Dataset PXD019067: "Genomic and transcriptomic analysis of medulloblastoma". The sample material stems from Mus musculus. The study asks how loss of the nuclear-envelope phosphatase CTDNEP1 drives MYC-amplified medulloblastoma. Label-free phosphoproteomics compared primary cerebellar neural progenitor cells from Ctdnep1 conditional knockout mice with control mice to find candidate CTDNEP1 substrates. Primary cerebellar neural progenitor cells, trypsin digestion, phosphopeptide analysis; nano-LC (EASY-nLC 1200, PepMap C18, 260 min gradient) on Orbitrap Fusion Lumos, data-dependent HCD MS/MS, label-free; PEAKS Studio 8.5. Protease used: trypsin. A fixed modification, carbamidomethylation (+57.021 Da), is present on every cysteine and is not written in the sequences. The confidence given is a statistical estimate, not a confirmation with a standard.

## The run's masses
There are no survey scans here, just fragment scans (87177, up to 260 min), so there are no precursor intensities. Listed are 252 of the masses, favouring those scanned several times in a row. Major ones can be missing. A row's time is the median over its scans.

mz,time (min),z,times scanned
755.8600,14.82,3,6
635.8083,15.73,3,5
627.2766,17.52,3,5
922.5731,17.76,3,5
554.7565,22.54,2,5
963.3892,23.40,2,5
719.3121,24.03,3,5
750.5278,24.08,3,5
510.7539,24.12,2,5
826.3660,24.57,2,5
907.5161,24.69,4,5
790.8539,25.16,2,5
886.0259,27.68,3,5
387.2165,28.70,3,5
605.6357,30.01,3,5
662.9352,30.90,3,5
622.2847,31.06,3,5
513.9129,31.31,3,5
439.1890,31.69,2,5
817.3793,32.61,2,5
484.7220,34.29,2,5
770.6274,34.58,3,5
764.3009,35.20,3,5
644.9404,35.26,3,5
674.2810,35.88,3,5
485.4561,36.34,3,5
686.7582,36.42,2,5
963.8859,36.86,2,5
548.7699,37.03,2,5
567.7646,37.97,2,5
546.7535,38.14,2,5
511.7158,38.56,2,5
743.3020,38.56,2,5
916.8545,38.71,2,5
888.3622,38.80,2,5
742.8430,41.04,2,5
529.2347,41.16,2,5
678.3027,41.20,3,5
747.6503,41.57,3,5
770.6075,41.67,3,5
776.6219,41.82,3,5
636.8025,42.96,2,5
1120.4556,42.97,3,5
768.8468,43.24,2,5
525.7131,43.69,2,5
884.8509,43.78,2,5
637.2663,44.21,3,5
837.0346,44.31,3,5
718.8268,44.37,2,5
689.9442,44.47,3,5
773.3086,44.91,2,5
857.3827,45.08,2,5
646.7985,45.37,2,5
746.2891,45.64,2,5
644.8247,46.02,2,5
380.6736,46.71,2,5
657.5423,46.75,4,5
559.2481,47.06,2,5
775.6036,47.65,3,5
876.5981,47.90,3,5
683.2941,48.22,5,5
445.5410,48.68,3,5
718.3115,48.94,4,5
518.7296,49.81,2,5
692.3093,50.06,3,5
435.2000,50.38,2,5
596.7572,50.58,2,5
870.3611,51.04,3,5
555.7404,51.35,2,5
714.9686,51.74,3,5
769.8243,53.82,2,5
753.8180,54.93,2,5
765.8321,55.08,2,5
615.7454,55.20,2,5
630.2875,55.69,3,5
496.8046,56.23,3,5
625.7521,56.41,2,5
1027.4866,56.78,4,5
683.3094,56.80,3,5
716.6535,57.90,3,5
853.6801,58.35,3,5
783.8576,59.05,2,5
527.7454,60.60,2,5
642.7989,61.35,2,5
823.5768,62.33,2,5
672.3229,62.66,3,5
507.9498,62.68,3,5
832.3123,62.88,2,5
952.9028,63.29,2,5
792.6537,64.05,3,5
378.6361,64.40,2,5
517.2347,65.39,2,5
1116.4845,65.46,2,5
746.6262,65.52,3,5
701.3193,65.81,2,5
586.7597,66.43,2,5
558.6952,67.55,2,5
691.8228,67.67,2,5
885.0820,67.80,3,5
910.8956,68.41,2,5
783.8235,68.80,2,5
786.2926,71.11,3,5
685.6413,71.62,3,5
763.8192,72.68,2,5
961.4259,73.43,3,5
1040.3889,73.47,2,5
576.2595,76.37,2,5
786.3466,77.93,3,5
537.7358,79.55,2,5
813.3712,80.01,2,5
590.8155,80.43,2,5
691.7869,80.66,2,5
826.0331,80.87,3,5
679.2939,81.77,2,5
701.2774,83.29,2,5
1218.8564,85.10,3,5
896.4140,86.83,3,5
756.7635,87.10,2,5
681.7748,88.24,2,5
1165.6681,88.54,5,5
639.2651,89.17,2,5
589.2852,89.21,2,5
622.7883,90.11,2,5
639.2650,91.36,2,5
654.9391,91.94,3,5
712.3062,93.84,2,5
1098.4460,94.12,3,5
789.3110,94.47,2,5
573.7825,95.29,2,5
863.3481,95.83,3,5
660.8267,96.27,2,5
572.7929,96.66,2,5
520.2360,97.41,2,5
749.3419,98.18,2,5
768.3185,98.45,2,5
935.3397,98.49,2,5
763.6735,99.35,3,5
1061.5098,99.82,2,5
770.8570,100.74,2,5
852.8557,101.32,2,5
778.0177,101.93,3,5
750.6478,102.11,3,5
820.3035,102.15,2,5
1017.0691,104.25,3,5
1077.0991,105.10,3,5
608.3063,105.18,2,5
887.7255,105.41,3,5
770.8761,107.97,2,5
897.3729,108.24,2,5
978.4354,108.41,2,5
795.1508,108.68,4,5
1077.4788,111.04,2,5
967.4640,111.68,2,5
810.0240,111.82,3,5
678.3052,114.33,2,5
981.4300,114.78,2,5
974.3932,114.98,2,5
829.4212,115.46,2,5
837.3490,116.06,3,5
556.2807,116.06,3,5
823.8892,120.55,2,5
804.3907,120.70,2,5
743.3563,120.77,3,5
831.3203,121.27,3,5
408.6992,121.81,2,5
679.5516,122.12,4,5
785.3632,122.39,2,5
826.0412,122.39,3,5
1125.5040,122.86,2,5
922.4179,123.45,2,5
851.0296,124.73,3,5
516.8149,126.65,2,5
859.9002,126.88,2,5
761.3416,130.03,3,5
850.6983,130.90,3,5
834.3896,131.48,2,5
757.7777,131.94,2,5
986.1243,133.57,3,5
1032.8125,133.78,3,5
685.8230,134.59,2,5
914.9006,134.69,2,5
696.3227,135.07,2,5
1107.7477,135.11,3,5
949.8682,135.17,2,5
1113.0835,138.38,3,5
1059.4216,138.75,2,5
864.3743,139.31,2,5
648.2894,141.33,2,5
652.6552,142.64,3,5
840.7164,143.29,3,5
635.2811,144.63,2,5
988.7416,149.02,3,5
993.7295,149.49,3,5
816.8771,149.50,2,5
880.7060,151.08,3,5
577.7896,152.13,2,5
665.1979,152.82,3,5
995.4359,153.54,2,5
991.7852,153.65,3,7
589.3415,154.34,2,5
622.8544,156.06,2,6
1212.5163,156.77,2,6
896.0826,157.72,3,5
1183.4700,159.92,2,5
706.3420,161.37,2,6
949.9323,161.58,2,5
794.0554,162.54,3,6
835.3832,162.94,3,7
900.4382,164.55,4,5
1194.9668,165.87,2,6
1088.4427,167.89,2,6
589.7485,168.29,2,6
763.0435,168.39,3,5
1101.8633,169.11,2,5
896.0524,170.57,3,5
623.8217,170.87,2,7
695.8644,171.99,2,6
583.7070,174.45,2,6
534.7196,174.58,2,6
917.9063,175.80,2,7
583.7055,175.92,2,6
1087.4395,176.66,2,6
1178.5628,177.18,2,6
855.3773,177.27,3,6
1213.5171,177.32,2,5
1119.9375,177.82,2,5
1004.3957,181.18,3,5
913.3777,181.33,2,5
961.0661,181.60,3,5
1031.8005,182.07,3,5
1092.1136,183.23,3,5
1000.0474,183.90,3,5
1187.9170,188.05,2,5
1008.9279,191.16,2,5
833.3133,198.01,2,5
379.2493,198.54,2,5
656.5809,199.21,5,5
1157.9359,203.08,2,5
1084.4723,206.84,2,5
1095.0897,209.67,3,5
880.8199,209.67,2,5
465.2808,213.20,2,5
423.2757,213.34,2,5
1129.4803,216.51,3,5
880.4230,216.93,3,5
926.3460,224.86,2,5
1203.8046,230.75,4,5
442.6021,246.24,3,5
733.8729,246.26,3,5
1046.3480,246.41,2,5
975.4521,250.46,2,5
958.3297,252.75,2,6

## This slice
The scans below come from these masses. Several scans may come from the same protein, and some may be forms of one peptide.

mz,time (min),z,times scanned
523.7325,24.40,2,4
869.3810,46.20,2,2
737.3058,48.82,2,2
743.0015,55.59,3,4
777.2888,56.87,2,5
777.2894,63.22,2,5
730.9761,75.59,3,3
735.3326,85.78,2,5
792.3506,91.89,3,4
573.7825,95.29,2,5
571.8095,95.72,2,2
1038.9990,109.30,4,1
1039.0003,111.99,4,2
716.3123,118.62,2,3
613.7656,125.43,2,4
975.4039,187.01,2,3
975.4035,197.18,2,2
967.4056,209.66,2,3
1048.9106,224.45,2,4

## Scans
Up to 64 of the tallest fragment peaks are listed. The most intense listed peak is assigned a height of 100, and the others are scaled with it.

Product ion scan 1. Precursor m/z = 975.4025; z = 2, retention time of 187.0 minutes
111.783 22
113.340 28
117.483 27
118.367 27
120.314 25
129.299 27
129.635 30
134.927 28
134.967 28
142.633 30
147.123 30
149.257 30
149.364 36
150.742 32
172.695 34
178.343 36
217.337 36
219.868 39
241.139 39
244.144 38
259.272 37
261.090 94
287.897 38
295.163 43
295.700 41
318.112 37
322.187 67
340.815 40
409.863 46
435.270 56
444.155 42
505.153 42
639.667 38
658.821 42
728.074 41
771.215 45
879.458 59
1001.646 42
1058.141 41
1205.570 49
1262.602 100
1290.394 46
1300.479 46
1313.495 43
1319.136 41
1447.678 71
Peaks accounted for:
  261.090 b2+
  318.112 b3+
  322.187 y2+
  435.270 y3+
  444.155 b5-H2O+
  879.458 y7+
  1205.570 y10-H3PO4+
  1262.602 y11-H3PO4+
  1447.678 y14-H3PO4+
Best hit: [+42.0106]-AM[+15.9949]GSGGAGS[+79.9663]EQEDTVLFR, probability 0.85; else [+42.0106]-AM[+15.9949]GSGGAGSEQEDT[+79.9663]VLFR, probability 0.05
Same sequence; the site is what is uncertain.
Protein: Survival motor neuron protein (Smn1, P97801)

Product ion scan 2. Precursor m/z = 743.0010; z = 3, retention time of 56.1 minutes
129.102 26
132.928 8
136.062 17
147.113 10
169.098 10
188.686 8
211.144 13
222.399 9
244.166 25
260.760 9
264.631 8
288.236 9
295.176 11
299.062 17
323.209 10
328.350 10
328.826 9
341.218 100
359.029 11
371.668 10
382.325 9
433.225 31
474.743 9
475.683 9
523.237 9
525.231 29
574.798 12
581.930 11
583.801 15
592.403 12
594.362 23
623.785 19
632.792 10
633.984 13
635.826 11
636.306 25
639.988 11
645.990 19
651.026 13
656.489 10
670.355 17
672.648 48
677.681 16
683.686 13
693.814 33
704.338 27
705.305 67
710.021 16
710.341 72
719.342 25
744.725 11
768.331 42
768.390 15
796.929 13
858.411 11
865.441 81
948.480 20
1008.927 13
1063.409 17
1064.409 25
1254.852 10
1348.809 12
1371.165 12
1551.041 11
Peaks accounted for:
  129.102 y1-H2O+
  147.113 y1+
  169.098 int PA
  211.144 b2+
  244.166 y2+
  323.209 y3-H2O+
  341.218 y3+
  433.225 y9++
  474.743 y10-H3PO4++
  525.231 int PPGSGE
  594.362 b6-H3PO4+
  632.792 b11-H3PO4++
  636.306 y12++
  705.305 y19+++
  710.341 prec-H3PO4+++
  719.342 y14-H3PO4++
  768.331 y14++
  768.390 y8+
  858.411 b8-H3PO4+
  865.441 y9+
  948.480 y10-H3PO4+
  1008.927 y18++
Best hit: IPAKTT[+79.9663]PS[+79.9663]PKT[+79.9663]PPGSGEPPK, probability 0.70; else IPAKT[+79.9663]TPS[+79.9663]PKT[+79.9663]PPGSGEPPK, probability 0.20
Same sequence; the site is what is uncertain.
Protein: Microtubule-associated protein tau (Mapt, P10637)

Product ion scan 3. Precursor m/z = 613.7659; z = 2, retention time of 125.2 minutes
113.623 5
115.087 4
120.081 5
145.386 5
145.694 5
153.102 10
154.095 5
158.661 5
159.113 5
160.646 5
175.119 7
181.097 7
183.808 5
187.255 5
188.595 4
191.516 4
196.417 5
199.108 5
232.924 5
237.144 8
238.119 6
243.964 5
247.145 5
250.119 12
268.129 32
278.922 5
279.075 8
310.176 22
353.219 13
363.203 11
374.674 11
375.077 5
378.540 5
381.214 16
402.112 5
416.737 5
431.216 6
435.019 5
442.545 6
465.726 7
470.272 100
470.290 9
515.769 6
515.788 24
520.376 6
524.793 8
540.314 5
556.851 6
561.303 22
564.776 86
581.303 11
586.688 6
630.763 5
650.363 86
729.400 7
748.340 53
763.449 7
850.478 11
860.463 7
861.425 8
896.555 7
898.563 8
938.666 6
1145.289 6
Peaks accounted for:
  175.119 y1+
  181.097 b2-H3PO4+
  199.108 int PT
  268.129 b3-H3PO4+
  279.075 b2+
  374.674 y6++
  381.214 b4-H3PO4+
  431.216 y7++
  465.726 y8-H2O++
  470.272 y4+
  564.776 prec-H3PO4++
  650.363 y6-H3PO4+
  748.340 y6+
  763.449 y7-H3PO4+
  850.478 y8-H3PO4+
  861.425 y7+
Best hit: T[+79.9663]PSLPT[+79.9663]PPTR, probability 0.95
Protein: Microtubule-associated protein tau (Mapt, P10637)

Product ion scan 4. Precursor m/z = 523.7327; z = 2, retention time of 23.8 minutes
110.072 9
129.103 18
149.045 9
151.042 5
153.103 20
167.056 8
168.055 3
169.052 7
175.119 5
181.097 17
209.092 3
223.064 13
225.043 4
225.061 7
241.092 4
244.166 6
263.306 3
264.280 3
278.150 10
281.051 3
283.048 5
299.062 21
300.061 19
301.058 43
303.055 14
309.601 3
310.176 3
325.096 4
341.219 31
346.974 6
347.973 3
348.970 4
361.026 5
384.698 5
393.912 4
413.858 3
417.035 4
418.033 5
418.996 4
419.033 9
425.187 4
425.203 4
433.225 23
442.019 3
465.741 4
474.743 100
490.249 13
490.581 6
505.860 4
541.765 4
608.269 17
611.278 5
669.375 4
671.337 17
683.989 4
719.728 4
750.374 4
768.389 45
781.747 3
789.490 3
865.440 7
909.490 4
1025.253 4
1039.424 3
Peaks accounted for:
  129.103 y1-H2O+
  181.097 b2-H3PO4+
  244.166 y2+
  278.150 b3-H3PO4+
  341.219 y3+
  384.698 y8++
  433.225 y9++
  474.743 prec-H3PO4++
  608.269 b7-H3PO4+
  671.337 y7+
  750.374 y8-H2O+
  768.389 y8+
  865.440 y9+
Best hit: T[+79.9663]PPGSGEPPK, probability 0.99
Protein: Microtubule-associated protein tau (Mapt, P10637)

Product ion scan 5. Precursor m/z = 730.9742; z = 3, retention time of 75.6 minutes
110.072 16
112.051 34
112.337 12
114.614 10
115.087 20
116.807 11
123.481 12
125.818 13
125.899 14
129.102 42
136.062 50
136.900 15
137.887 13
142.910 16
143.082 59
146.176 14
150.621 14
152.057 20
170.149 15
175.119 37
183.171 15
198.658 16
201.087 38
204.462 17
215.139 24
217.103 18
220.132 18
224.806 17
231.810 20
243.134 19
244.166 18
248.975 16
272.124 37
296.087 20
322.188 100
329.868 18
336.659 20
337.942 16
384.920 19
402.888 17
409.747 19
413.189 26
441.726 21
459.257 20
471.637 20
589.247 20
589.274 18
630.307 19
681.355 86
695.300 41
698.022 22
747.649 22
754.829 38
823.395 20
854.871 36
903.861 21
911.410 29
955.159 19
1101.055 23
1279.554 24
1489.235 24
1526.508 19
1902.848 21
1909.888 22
Peaks accounted for:
  115.087 a2+
  143.082 b2+
  175.119 y1+
  272.124 b3+
  322.188 y2+
  695.300 y5+
  754.829 y12-H3PO4++
  823.395 y6+
  854.871 y14-H3PO4++
  903.861 y14++
  911.410 y15-H3PO4++
  1279.554 y10-H3PO4+
Best hit: AAELAETQS[+79.9663]EEEKEEDFR, probability 0.90; else AAELAET[+79.9663]QSEEEKEEDFR, probability 0.10
Same sequence; the site is what is uncertain.
Protein: WD repeat and HMG-box DNA-binding protein 1 (Wdhd1, P59328)

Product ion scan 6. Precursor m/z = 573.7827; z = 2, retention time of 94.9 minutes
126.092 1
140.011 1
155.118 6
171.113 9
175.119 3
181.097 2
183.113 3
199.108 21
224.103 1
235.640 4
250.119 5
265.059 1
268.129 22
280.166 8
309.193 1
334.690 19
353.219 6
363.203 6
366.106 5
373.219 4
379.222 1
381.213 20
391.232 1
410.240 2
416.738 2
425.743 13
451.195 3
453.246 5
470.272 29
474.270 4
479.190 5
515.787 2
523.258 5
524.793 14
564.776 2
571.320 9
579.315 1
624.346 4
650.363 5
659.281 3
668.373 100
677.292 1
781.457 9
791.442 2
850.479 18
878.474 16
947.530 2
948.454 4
Compared with scan 3, this peptide measures about 79.97 Da lighter. Recurring here: that scan's y1+ and y4+. Shifted by that mass, divided by the ion's charge: that scan's b2+ to 199.108, y6+ to 668.373, y6++ to 334.690, y7+ to 781.457, y7++ to 391.232.
Peaks accounted for:
  171.113 a2+
  175.119 y1+
  181.097 b2-H2O+
  199.108 b2+
  265.059 int PS[+79.9663]
  268.129 b3-H3PO4+
  334.690 y6++
  366.106 b3+
  373.219 y3+
  381.213 b4-H3PO4+
  391.232 y7++
  425.743 y8-H3PO4++
  451.195 a4+
  453.246 y4-NH3+
  470.272 y4+
  474.270 y9-H3PO4++
  479.190 b4+
  523.258 y9++
  524.793 prec-H3PO4++
  564.776 prec-H2O++
  571.320 y5+
  579.315 b6-H3PO4+
  650.363 y6-H2O+
  659.281 b6-H2O+
  668.373 y6+
  677.292 b6+
  781.457 y7+
  850.479 y8-H3PO4+
  947.530 y9-H3PO4+
  948.454 y8+
Best hit: TPS[+79.9663]LPTPPTR, probability 0.99
Protein: Microtubule-associated protein tau (Mapt, P10637)

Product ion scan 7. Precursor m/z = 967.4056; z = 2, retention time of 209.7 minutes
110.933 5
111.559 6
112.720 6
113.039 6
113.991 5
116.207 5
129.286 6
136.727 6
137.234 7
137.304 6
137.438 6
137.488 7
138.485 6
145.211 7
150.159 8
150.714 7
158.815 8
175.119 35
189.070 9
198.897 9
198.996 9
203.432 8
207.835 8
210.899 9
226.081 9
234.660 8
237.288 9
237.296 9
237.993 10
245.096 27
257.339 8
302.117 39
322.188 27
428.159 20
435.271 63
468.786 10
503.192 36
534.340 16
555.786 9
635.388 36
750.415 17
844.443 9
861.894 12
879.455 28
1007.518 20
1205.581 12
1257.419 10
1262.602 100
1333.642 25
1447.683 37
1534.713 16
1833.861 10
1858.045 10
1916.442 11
Compared with scan 1, the neutral mass is about 15.99 Da lighter. Shared peaks include that scan's y2+, y3+ and y7+. Shifted by that mass: that scan's b2+ to 245.096, b3+ to 302.117.
Peaks accounted for:
  175.119 y1+
  189.070 int MG
  245.096 b2+
  302.117 b3+
  322.188 y2+
  428.159 b5-H2O+
  435.271 y3+
  503.192 b6+
  534.340 y4+
  635.388 y5+
  750.415 y6+
  861.894 y17-H3PO4++
  879.455 y7+
  1007.518 y8+
  1205.581 y10-H3PO4+
  1262.602 y11-H3PO4+
  1333.642 y12-H3PO4+
  1447.683 y14-H3PO4+
  1534.713 y15-H3PO4+
Best hit: [+42.0106]-AMGSGGAGS[+79.9663]EQEDTVLFR, probability 0.99
Protein: Survival motor neuron protein (Smn1, P97801)

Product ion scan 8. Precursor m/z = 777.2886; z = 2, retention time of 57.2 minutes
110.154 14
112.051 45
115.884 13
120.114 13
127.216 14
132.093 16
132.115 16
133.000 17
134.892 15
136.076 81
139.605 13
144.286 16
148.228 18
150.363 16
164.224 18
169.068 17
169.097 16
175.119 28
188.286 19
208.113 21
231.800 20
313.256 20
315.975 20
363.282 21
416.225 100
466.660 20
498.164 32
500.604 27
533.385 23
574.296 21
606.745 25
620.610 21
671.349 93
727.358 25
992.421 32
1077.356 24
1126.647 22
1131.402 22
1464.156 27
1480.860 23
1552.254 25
Peaks accounted for:
  136.076 Imm-Y
  175.119 y1+
  416.225 y4+
  574.296 y6+
  671.349 y7+
  992.421 y10+
Best hit: SGYSS[+79.9663]PGS[+79.9663]PGTPGSR, probability 0.55; else SGYS[+79.9663]SPGS[+79.9663]PGTPGSR, probability 0.25; else S[+79.9663]GYSSPGS[+79.9663]PGTPGSR, probability 0.05
Same sequence; the site is what is uncertain.
Protein: Microtubule-associated protein tau (Mapt, P10637)

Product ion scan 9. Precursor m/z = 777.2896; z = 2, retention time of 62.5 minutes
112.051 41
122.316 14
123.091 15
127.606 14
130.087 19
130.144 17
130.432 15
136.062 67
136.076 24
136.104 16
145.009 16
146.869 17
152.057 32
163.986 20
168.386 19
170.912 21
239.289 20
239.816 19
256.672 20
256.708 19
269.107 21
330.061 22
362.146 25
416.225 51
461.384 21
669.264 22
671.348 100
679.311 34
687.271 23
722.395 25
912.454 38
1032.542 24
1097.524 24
Peaks accounted for:
  136.076 Imm-Y
  416.225 y4+
  671.348 y7+
  912.454 y10+
Best hit: SGYS[+79.9663]S[+79.9663]PGSPGTPGSR, probability 0.30; else S[+79.9663]GYSS[+79.9663]PGSPGTPGSR, probability 0.20
Same sequence; the site is what is uncertain.
Protein: Microtubule-associated protein tau (Mapt, P10637), if the peptide is right

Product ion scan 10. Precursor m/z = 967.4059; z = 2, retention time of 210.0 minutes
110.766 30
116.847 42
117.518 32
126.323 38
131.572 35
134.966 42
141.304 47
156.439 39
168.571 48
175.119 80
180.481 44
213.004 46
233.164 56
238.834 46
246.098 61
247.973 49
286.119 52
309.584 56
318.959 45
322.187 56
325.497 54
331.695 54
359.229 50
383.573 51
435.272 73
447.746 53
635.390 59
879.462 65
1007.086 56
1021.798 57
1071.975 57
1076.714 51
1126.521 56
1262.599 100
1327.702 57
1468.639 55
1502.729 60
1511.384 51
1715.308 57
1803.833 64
Same precursor as scan 7 and at about the same time. Recurring here: that scan's y1+, y2+, y3+, y5+ and y7+.
Peaks accounted for:
  175.119 y1+
  322.187 y2+
  435.272 y3+
  635.390 y5+
  879.462 y7+
  1262.599 y11-H3PO4+
Best hit: [+42.0106]-AMGSGGAGS[+79.9663]EQEDTVLFR, probability 0.90
Protein: Survival motor neuron protein (Smn1, P97801)

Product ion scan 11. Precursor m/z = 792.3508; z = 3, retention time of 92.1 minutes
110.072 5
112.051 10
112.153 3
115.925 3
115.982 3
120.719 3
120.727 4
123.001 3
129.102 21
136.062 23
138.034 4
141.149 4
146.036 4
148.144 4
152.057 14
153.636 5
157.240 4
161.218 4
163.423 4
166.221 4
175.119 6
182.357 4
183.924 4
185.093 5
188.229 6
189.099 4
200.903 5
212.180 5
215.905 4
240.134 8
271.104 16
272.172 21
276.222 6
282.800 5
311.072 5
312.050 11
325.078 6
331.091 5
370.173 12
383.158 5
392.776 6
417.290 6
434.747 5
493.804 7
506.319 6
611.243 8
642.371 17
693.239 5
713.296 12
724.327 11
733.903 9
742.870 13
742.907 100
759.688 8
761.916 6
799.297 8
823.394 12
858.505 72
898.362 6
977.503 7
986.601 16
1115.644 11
Peaks accounted for:
  110.072 Imm-H
  175.119 y1+
  272.172 y2+
  611.243 b6+
  724.327 b7+
  759.688 prec-H3PO4+++
  799.297 y7+
  823.394 b8+
  898.362 y8+
Best hit: TDHGAEIVYKS[+79.9663]PVVSGDTS[+79.9663]PR, probability 0.55; else TDHGAEIVYKS[+79.9663]PVVS[+79.9663]GDTSPR, probability 0.25; else TDHGAEIVYKS[+79.9663]PVVSGDT[+79.9663]SPR, probability 0.05
Same sequence; the site is what is uncertain.
Protein: Microtubule-associated protein tau (Mapt, P10637)

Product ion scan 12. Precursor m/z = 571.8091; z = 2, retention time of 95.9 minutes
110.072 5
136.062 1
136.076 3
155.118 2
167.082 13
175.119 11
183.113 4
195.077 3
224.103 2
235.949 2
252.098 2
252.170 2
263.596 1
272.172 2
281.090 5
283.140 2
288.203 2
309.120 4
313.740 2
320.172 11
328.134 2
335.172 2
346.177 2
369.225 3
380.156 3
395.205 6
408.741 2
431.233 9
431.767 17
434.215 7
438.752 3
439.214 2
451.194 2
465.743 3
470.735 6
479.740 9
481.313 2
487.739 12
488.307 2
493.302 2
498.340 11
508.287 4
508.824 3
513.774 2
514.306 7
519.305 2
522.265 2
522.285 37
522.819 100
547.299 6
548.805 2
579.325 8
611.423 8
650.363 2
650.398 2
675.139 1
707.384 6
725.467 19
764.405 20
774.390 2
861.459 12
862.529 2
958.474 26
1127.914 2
Peaks accounted for:
  110.072 Imm-H
  175.119 y1+
  183.113 b2-H3PO4+
  281.090 b2+
  288.203 y2+
  320.172 b3-H3PO4+
  431.767 y7++
  434.215 b4-H3PO4+
  481.313 y4-NH3+
  488.307 y8++
  498.340 y4+
  522.819 prec-H3PO4++
  547.299 b5-H3PO4+
  611.423 y5+
  725.467 y6+
  862.529 y7+
Best hit: S[+79.9663]IHNLPLIR, probability 0.99
Protein: WD repeat and HMG-box DNA-binding protein 1 (Wdhd1, P59328)

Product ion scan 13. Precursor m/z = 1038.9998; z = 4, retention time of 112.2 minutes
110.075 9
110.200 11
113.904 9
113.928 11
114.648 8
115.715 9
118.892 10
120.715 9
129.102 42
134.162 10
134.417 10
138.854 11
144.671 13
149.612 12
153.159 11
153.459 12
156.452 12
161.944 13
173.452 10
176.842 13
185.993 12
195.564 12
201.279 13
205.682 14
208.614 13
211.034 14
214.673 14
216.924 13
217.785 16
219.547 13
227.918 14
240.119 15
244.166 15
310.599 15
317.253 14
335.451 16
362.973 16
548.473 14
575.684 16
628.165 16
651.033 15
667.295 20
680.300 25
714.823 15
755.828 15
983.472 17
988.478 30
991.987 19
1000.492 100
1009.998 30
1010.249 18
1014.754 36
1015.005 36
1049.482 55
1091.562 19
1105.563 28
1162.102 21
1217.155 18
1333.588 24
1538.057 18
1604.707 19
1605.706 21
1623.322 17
Peaks accounted for:
  129.102 y1-H2O+
  244.166 y2+
  667.295 y12++
  680.300 y6+
  988.478 b9-H3PO4+
  1000.492 b19-H3PO4++
  1049.482 b19++
  1105.563 b21-H3PO4++
  1162.102 b22-H3PO4++
  1333.588 y12+
  1604.707 y15+
  1605.706 y15+ iso1
Best hit: APSHRPCLS[+79.9663]PTRPTLGSSDPLIKPSSPAVCPEPATS[+79.9663]PK, probability 0.35; else APS[+79.9663]HRPCLSPTRPTLGSSDPLIKPSSPAVCPEPATS[+79.9663]PK, probability 0.10
Same sequence; the site is what is uncertain.
Protein: a variant or close relative of Microtubule-associated protein tau (Mapt, P10637), if the peptide is right

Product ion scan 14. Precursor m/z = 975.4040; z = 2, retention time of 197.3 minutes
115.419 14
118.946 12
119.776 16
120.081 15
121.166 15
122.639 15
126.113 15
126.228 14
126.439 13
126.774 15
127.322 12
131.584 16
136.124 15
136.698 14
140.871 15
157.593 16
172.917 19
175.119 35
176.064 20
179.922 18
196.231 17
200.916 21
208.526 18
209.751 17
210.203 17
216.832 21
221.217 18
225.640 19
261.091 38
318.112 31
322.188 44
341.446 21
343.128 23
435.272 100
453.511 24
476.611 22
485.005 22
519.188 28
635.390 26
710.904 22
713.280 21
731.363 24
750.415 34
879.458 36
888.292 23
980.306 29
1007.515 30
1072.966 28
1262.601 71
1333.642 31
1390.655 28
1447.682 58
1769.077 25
The same precursor as scan 1, but 10 min later. Shared peaks include that scan's b2+, b3+, y2+, y3+ and y7+.
Peaks accounted for:
  120.081 Imm-F
  175.119 y1+
  261.091 b2+
  318.112 b3+
  322.188 y2+
  435.272 y3+
  519.188 b6+
  635.390 y5+
  750.415 y6+
  879.458 y7+
  1007.515 y8+
  1262.601 y11-H3PO4+
  1333.642 y12-H3PO4+
  1390.655 y13-H3PO4+
  1447.682 y14-H3PO4+
Best hit: [+42.0106]-AM[+15.9949]GSGGAGS[+79.9663]EQEDTVLFR, probability 0.99
Protein: Survival motor neuron protein (Smn1, P97801)

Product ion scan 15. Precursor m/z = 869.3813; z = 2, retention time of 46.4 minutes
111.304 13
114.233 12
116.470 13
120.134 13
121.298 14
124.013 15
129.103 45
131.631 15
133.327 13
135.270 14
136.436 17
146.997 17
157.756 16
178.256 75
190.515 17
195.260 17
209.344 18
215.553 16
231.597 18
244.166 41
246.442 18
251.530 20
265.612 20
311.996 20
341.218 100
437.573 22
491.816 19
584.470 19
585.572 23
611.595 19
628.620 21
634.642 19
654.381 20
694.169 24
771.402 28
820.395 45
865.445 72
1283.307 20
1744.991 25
Peaks accounted for:
  129.103 y1-H2O+
  244.166 y2+
  341.218 y3+
  820.395 prec-H3PO4++
  865.445 y9+
Best hit: TTPS[+79.9663]PKT[+79.9663]PPGSGEPPK, probability 0.15; else TT[+79.9663]PSPKT[+79.9663]PPGSGEPPK, probability 0.15; else T[+79.9663]TPSPKT[+79.9663]PPGSGEPPK, probability 0.10; else T[+79.9663]TPS[+79.9663]PKTPPGSGEPPK, probability 0.05
Same sequence; the site is what is uncertain.
Protein: Microtubule-associated protein tau (Mapt, P10637), if the peptide is right

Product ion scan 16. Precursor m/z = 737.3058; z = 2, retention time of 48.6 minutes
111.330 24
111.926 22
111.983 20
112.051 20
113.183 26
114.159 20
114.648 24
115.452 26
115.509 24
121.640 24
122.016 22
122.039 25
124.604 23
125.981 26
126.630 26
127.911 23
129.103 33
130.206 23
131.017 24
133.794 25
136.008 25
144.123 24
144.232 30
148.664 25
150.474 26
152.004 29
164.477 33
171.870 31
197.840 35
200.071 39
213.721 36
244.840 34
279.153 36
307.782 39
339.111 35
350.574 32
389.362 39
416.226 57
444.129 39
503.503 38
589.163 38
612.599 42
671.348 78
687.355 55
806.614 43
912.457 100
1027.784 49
Peaks accounted for:
  416.226 y4+
  671.348 y7+
  912.457 y10+
Best hit: SGYSS[+79.9663]PGSPGTPGSR, probability 0.35; else SGYS[+79.9663]SPGSPGTPGSR, probability 0.15; else SGY[+79.9663]SSPGSPGTPGSR, probability 0.05
Same sequence; the site is what is uncertain.
Protein: Microtubule-associated protein tau (Mapt, P10637), if the peptide is right

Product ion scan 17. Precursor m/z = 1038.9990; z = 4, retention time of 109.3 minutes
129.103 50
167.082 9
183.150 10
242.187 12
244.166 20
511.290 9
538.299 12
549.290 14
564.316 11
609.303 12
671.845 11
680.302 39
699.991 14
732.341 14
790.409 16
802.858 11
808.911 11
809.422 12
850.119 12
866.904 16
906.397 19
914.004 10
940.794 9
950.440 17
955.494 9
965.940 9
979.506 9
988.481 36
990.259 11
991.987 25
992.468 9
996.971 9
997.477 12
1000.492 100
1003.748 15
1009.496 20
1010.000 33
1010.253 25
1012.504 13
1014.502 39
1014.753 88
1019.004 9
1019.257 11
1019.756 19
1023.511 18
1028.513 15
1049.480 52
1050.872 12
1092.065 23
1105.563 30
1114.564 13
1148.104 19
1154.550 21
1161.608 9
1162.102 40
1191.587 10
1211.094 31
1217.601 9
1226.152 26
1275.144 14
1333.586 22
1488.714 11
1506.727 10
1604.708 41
Peaks accounted for:
  129.103 y1-H2O+
  242.187 int IK
  244.166 y2+
  549.290 b5+
  671.845 b12-H3PO4++
  680.302 y6+
  699.991 b19+++
  732.341 b20+++
  802.858 y15++
  866.904 y16++
  906.397 y8+
  940.794 b26+++
  988.481 b9-H3PO4+
  996.971 y36++++
  1000.492 b19-H3PO4++
  1014.502 prec-H3PO4++++
  1014.753 prec-H3PO4++++ iso1
  1028.513 y19++
  1049.480 b19++
  1105.563 b21-H3PO4++
  1154.550 b21++
  1162.102 b22-H3PO4++
  1211.094 b22++
  1226.152 b23-H3PO4++
  1275.144 b23++
  1333.586 y12+
  1506.727 y15-H3PO4+
  1604.708 y15+
Best hit: APSHRPCLS[+79.9663]PTRPTLGSSDPLIKPSSPAVCPEPATS[+79.9663]PK, probability 0.80; else APSHRPCLS[+79.9663]PTRPTLGSSDPLIKPSSPAVCPEPAT[+79.9663]SPK, probability 0.05
Same sequence; the site is what is uncertain.
Protein: a variant or close relative of Microtubule-associated protein tau (Mapt, P10637)

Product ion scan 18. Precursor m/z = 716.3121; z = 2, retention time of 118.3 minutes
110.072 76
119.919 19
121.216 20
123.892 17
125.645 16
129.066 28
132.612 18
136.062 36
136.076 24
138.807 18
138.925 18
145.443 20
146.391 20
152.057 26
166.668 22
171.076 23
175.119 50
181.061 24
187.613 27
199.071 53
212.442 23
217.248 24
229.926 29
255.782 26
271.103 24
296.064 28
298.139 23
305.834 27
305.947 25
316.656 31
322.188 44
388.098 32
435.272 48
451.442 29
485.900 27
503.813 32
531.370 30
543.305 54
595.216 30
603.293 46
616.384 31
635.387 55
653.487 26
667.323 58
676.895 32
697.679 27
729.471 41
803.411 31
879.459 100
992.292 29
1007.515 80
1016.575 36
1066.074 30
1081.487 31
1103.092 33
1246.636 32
Compared with scan 7, this peptide measures about 502.19 Da lighter. Recurring here: scan 7's y1+, y2+, y3+, y5+, y7+ and y8+.
Peaks accounted for:
  129.066 b2+
  175.119 y1+
  296.064 b3+
  322.188 y2+
  435.272 y3+
  603.293 y10-H3PO4++
  635.387 y5+
  667.323 prec-H3PO4++
  879.459 y7+
  1007.515 y8+
Best hit: AGS[+79.9663]EQEDTVLFR, probability 0.99
Protein: Survival motor neuron protein (Smn1, P97801)

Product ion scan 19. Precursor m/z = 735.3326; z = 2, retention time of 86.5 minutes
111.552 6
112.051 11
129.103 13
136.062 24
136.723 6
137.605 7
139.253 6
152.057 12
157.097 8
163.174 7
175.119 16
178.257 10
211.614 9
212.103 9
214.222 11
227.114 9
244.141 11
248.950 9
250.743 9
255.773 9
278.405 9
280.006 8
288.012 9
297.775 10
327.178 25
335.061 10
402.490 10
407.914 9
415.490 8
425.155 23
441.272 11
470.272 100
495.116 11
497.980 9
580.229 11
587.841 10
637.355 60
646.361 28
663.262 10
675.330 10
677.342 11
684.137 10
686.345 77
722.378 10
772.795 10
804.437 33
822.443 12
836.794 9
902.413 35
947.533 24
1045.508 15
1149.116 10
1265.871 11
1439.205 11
Peaks accounted for:
  175.119 y1+
  227.114 b2-NH3+
  244.141 b2+
  327.178 b3-H3PO4+
  425.155 b3+
  470.272 y4+
  686.345 prec-H3PO4++
  902.413 b8-H3PO4+
  947.533 y9-H3PO4+
  1045.508 y9+
Best hit: SRT[+79.9663]PSLPT[+79.9663]PPTR, probability 0.80; else SRT[+79.9663]PS[+79.9663]LPTPPTR, probability 0.05
Same sequence; the site is what is uncertain.
Protein: Microtubule-associated protein tau (Mapt, P10637)

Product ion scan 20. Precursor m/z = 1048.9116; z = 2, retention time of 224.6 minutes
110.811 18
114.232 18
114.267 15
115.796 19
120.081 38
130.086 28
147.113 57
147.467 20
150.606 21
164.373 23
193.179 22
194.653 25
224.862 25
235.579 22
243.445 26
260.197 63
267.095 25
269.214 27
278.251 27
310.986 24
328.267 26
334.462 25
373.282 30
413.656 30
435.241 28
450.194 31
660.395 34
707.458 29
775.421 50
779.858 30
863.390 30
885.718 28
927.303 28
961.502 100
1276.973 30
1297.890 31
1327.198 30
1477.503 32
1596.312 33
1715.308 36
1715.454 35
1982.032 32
Peaks accounted for:
  130.086 y1-NH3+
  147.113 y1+
  260.197 y2+
  373.282 y3+
  660.395 y6+
  775.421 y7+
  961.502 y8+
Best hit: GTGQS[+79.9663]DDS[+79.9663]DIWDDTALIK, probability 0.65; else GT[+79.9663]GQSDDS[+79.9663]DIWDDTALIK, probability 0.15; else GT[+79.9663]GQS[+79.9663]DDSDIWDDTALIK, probability 0.10
Same sequence; the site is what is uncertain.
Protein: Survival motor neuron protein (Smn1, P97801)

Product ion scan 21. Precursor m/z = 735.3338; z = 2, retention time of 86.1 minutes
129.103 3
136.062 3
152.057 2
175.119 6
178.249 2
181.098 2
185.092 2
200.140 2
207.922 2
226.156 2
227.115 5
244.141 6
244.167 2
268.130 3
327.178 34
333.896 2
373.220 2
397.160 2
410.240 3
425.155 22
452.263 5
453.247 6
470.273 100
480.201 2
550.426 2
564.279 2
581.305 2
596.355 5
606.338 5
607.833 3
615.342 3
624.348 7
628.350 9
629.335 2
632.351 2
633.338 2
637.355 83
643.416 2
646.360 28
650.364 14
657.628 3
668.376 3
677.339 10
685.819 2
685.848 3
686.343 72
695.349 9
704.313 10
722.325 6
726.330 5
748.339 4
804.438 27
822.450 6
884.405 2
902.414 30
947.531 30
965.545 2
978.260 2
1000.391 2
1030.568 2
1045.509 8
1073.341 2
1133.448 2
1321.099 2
Compared with scan 3, this peptide measures about 243.14 Da heavier. The peaks in common include that scan's y1+, y4+ and y6+.
Peaks accounted for:
  175.119 y1+
  185.092 int PS
  227.115 b2-NH3+
  244.141 b2+
  327.178 b3-H3PO4+
  373.220 y3+
  397.160 a3+
  425.155 b3+
  452.263 y4-H2O+
  453.247 y4-NH3+
  470.273 y4+
  624.348 b6-H3PO4+
  650.364 y6-H3PO4+
  686.343 prec-H3PO4++
  704.313 b6-H2O+
  722.325 b6+
  726.330 prec-H2O++
  748.339 y6+
  902.414 b8-H3PO4+
  947.531 y9-H3PO4+
  1000.391 b8+
  1045.509 y9+
Best hit: SRT[+79.9663]PSLPT[+79.9663]PPTR, probability 0.99
Protein: Microtubule-associated protein tau (Mapt, P10637)

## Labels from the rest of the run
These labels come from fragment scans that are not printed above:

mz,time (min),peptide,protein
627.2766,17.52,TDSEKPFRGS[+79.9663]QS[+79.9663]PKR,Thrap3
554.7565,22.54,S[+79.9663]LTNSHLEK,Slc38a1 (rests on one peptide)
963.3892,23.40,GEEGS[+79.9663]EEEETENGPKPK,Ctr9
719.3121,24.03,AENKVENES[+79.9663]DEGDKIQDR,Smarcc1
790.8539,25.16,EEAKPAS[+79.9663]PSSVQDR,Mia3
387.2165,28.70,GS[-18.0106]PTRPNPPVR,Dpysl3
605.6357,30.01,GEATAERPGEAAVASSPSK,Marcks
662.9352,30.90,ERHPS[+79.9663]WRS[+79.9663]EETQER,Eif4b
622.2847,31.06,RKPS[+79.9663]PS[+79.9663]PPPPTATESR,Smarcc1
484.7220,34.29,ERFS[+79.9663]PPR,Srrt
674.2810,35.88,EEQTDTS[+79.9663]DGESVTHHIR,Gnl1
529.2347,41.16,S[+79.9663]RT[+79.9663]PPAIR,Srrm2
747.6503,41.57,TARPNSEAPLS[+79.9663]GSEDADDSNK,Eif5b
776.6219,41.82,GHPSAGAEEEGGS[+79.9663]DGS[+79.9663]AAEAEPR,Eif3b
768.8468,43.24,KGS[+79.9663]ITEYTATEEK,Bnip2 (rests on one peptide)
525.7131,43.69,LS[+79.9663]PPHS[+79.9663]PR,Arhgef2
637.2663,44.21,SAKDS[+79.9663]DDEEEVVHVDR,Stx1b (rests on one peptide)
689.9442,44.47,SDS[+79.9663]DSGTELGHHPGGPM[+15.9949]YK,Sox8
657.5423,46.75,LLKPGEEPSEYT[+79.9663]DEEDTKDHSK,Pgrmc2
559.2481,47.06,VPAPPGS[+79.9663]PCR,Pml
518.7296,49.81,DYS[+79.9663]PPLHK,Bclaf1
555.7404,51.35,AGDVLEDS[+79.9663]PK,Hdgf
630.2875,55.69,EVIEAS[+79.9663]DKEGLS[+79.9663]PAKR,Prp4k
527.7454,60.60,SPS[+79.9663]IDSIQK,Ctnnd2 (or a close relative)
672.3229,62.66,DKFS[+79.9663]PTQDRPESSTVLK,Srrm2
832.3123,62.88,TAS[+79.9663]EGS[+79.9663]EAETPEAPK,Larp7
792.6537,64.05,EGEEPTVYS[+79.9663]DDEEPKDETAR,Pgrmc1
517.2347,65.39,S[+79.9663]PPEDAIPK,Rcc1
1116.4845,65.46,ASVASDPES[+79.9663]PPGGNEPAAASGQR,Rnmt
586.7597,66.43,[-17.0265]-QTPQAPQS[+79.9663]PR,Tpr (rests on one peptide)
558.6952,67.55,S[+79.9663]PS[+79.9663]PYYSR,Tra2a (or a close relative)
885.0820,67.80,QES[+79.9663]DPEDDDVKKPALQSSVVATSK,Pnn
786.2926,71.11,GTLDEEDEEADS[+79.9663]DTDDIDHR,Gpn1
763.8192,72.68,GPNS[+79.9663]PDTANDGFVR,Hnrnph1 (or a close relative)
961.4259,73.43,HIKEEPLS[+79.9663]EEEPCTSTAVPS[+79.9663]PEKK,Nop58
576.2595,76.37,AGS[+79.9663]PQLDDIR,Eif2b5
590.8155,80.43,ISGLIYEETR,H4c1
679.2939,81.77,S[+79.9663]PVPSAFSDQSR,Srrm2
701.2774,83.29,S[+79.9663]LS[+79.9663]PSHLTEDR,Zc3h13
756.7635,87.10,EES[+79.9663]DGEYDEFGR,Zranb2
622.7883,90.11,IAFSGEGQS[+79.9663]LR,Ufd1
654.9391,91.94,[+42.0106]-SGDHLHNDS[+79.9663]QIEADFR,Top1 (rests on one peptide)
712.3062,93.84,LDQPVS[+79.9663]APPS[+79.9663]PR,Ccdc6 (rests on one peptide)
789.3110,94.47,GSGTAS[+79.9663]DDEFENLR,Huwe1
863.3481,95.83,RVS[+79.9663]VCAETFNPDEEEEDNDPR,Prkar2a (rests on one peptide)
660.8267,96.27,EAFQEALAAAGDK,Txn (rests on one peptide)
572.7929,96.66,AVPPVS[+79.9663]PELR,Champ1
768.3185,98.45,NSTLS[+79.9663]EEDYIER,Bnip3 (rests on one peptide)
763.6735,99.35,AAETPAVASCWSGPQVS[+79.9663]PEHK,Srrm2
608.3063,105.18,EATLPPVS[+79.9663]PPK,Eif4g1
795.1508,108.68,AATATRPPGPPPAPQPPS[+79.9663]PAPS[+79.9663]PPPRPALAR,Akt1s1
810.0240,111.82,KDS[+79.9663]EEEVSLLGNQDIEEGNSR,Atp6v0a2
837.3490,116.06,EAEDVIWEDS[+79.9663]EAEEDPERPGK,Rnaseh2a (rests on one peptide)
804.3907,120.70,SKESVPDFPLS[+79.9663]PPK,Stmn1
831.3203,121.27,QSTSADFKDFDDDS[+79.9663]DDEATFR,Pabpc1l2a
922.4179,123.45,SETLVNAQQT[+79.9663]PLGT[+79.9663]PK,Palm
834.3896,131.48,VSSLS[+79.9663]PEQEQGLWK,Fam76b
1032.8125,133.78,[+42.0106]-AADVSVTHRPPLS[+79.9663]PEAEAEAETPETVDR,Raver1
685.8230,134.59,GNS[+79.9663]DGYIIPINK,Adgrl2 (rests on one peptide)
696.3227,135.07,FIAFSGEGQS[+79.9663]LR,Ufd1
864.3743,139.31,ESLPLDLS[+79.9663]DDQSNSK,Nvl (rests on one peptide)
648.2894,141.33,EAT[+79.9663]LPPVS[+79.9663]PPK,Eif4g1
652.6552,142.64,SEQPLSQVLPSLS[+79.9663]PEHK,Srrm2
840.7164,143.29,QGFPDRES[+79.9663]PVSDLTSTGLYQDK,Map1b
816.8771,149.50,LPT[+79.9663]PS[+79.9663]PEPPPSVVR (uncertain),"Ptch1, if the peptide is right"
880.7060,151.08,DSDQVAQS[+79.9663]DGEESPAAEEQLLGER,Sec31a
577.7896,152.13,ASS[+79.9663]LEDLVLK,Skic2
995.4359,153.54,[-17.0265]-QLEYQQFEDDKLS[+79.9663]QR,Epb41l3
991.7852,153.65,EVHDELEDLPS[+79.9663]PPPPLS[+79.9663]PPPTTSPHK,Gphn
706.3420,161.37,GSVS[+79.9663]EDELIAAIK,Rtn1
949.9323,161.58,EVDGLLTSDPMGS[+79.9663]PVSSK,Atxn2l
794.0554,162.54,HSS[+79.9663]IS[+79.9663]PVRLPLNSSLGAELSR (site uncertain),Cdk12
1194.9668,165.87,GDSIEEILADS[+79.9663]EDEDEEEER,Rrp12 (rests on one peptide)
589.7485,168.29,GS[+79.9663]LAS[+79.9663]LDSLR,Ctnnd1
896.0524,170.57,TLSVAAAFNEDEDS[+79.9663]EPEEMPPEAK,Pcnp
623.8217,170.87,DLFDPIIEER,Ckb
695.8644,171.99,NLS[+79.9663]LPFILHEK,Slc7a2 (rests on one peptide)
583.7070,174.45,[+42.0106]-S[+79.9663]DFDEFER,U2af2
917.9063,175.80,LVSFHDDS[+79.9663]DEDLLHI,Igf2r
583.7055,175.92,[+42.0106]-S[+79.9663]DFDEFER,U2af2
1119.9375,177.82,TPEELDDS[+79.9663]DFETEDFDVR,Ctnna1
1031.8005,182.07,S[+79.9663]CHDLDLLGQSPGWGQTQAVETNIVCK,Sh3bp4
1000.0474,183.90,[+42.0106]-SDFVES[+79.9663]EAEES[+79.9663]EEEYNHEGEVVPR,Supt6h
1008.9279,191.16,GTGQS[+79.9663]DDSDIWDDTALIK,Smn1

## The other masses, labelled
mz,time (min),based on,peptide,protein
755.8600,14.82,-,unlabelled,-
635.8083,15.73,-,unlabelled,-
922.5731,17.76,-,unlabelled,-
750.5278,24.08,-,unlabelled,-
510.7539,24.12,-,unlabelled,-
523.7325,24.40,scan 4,T[+79.9663]PPGSGEPPK,Mapt
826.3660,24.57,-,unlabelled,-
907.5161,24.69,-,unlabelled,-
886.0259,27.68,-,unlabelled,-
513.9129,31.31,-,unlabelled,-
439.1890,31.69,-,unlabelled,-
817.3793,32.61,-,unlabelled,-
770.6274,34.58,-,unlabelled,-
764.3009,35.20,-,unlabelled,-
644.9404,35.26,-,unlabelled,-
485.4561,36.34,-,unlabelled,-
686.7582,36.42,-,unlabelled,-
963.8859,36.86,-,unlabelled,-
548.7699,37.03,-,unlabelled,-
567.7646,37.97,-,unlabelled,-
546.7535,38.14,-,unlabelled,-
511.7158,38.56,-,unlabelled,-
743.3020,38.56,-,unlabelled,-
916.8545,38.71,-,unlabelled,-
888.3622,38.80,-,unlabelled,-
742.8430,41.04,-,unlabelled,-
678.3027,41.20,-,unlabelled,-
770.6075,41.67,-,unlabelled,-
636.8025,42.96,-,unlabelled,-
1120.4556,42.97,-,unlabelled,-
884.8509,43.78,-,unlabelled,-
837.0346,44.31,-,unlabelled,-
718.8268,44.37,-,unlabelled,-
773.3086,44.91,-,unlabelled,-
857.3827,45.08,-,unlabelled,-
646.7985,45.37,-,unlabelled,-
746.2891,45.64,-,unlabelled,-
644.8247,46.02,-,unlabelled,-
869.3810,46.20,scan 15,TTPS[+79.9663]PKT[+79.9663]PPGSGEPPK (only a guess),"Mapt, if the peptide is right"
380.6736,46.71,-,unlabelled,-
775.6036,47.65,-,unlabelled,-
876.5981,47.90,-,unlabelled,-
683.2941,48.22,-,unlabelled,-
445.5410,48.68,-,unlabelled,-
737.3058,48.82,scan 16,SGYSS[+79.9663]PGSPGTPGSR (only a guess),"Mapt, if the peptide is right"
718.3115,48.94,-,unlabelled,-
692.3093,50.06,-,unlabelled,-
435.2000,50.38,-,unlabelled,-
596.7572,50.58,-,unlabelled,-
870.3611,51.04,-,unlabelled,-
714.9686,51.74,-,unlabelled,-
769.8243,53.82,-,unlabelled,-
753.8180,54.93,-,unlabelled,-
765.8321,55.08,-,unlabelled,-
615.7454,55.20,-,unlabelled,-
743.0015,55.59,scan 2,IPAKTT[+79.9663]PS[+79.9663]PKT[+79.9663]PPGSGEPPK (site uncertain),Mapt
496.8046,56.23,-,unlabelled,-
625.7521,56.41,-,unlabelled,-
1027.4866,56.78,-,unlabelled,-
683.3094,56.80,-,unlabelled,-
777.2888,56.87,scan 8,SGYSS[+79.9663]PGS[+79.9663]PGTPGSR (site uncertain),Mapt
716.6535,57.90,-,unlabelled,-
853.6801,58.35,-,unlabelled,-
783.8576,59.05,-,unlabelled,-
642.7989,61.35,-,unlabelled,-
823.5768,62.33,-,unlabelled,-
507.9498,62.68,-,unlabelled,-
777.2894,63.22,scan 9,SGYS[+79.9663]S[+79.9663]PGSPGTPGSR (only a guess),"Mapt, if the peptide is right"
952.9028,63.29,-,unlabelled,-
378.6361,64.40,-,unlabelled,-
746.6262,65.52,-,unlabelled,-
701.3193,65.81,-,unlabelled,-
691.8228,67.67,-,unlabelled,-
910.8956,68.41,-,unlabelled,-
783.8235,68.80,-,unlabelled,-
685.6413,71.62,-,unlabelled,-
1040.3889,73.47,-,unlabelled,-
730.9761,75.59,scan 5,AAELAETQS[+79.9663]EEEKEEDFR (site uncertain),Wdhd1
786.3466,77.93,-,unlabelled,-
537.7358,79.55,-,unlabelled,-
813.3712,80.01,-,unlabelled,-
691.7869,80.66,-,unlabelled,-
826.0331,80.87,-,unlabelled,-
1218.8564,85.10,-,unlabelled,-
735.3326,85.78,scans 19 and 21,SRT[+79.9663]PSLPT[+79.9663]PPTR,Mapt
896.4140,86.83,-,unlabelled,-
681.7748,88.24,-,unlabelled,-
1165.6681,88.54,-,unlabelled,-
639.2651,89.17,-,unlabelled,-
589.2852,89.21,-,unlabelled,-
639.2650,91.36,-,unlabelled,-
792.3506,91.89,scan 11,TDHGAEIVYKS[+79.9663]PVVSGDTS[+79.9663]PR (site uncertain),Mapt
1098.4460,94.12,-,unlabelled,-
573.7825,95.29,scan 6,TPS[+79.9663]LPTPPTR,Mapt
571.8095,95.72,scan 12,S[+79.9663]IHNLPLIR,Wdhd1
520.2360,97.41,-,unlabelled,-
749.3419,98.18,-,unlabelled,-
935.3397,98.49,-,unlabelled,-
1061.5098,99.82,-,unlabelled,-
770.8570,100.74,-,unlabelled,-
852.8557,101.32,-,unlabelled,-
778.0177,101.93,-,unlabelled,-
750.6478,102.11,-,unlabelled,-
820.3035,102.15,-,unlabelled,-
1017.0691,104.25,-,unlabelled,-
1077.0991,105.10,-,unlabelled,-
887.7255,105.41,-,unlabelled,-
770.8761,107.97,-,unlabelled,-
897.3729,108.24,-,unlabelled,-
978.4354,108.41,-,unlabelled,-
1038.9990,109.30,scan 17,APSHRPCLS[+79.9663]PTRPTLGSSDPLIKPSSPAVCPEPATS[+79.9663]PK (site uncertain),a variant or close relative of Mapt
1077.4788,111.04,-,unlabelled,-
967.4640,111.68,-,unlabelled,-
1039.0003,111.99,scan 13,APSHRPCLS[+79.9663]PTRPTLGSSDPLIKPSSPAVCPEPATS[+79.9663]PK (only a guess),"a variant or close relative of Mapt, if the peptide is right"
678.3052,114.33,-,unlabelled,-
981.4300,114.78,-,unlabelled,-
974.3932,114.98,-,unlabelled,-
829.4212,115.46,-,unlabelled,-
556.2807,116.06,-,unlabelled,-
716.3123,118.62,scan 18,AGS[+79.9663]EQEDTVLFR,Smn1
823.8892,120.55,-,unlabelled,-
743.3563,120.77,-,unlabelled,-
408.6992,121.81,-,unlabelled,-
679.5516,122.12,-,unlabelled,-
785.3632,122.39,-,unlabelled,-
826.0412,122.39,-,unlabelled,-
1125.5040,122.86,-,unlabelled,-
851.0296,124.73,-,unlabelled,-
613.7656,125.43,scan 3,T[+79.9663]PSLPT[+79.9663]PPTR,Mapt
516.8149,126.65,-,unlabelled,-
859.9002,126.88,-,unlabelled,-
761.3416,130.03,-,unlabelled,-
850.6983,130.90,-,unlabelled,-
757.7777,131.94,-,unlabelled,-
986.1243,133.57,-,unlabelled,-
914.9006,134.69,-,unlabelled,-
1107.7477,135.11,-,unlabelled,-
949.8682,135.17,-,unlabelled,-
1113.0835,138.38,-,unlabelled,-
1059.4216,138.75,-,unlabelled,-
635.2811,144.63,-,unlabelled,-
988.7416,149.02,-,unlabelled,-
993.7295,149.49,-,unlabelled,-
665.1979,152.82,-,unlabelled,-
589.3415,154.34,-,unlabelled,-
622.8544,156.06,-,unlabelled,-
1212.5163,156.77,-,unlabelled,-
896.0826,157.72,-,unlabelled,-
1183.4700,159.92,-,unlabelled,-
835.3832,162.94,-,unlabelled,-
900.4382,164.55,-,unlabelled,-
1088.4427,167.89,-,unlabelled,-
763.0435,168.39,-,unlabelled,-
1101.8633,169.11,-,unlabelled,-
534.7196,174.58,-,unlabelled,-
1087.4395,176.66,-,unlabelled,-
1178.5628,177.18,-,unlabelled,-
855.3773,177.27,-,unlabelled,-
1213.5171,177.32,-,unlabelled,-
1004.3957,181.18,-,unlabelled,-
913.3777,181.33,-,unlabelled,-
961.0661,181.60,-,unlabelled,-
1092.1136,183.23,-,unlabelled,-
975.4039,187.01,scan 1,[+42.0106]-AM[+15.9949]GSGGAGS[+79.9663]EQEDTVLFR (site uncertain),Smn1
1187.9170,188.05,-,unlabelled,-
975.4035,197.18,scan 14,[+42.0106]-AM[+15.9949]GSGGAGS[+79.9663]EQEDTVLFR,Smn1
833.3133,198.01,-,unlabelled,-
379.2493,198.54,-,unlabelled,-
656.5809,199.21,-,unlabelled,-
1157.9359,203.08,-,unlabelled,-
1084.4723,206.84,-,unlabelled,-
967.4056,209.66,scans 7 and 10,[+42.0106]-AMGSGGAGS[+79.9663]EQEDTVLFR,Smn1
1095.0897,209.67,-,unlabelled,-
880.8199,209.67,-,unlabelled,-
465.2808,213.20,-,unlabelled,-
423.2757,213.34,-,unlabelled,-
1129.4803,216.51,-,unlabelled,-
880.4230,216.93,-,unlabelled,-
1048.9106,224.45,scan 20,GTGQS[+79.9663]DDS[+79.9663]DIWDDTALIK (site uncertain),Smn1
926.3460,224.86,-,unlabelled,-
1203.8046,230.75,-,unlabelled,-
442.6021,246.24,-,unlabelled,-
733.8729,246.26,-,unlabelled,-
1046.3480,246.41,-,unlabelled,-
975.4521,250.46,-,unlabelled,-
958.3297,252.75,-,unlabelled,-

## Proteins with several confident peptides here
- Scans 1, 7, 10, 14, 18 and 20: 3 peptides of Survival motor neuron protein (Smn1, P97801). These scans cover residues 2-19 and 21-38 of its 288 residues.
- Scans 2, 3, 4, 6, 8, 11, 17, 19 and 21: 7 peptides of Microtubule-associated protein tau (Mapt, P10637) or of its close relatives. Scans 9, 13, 15 and 16 may belong here too.
- Scans 5 and 12: 2 peptides of WD repeat and HMG-box DNA-binding protein 1 (Wdhd1, P59328). These scans cover residues 400-408 and 813-830 of its 1117 residues.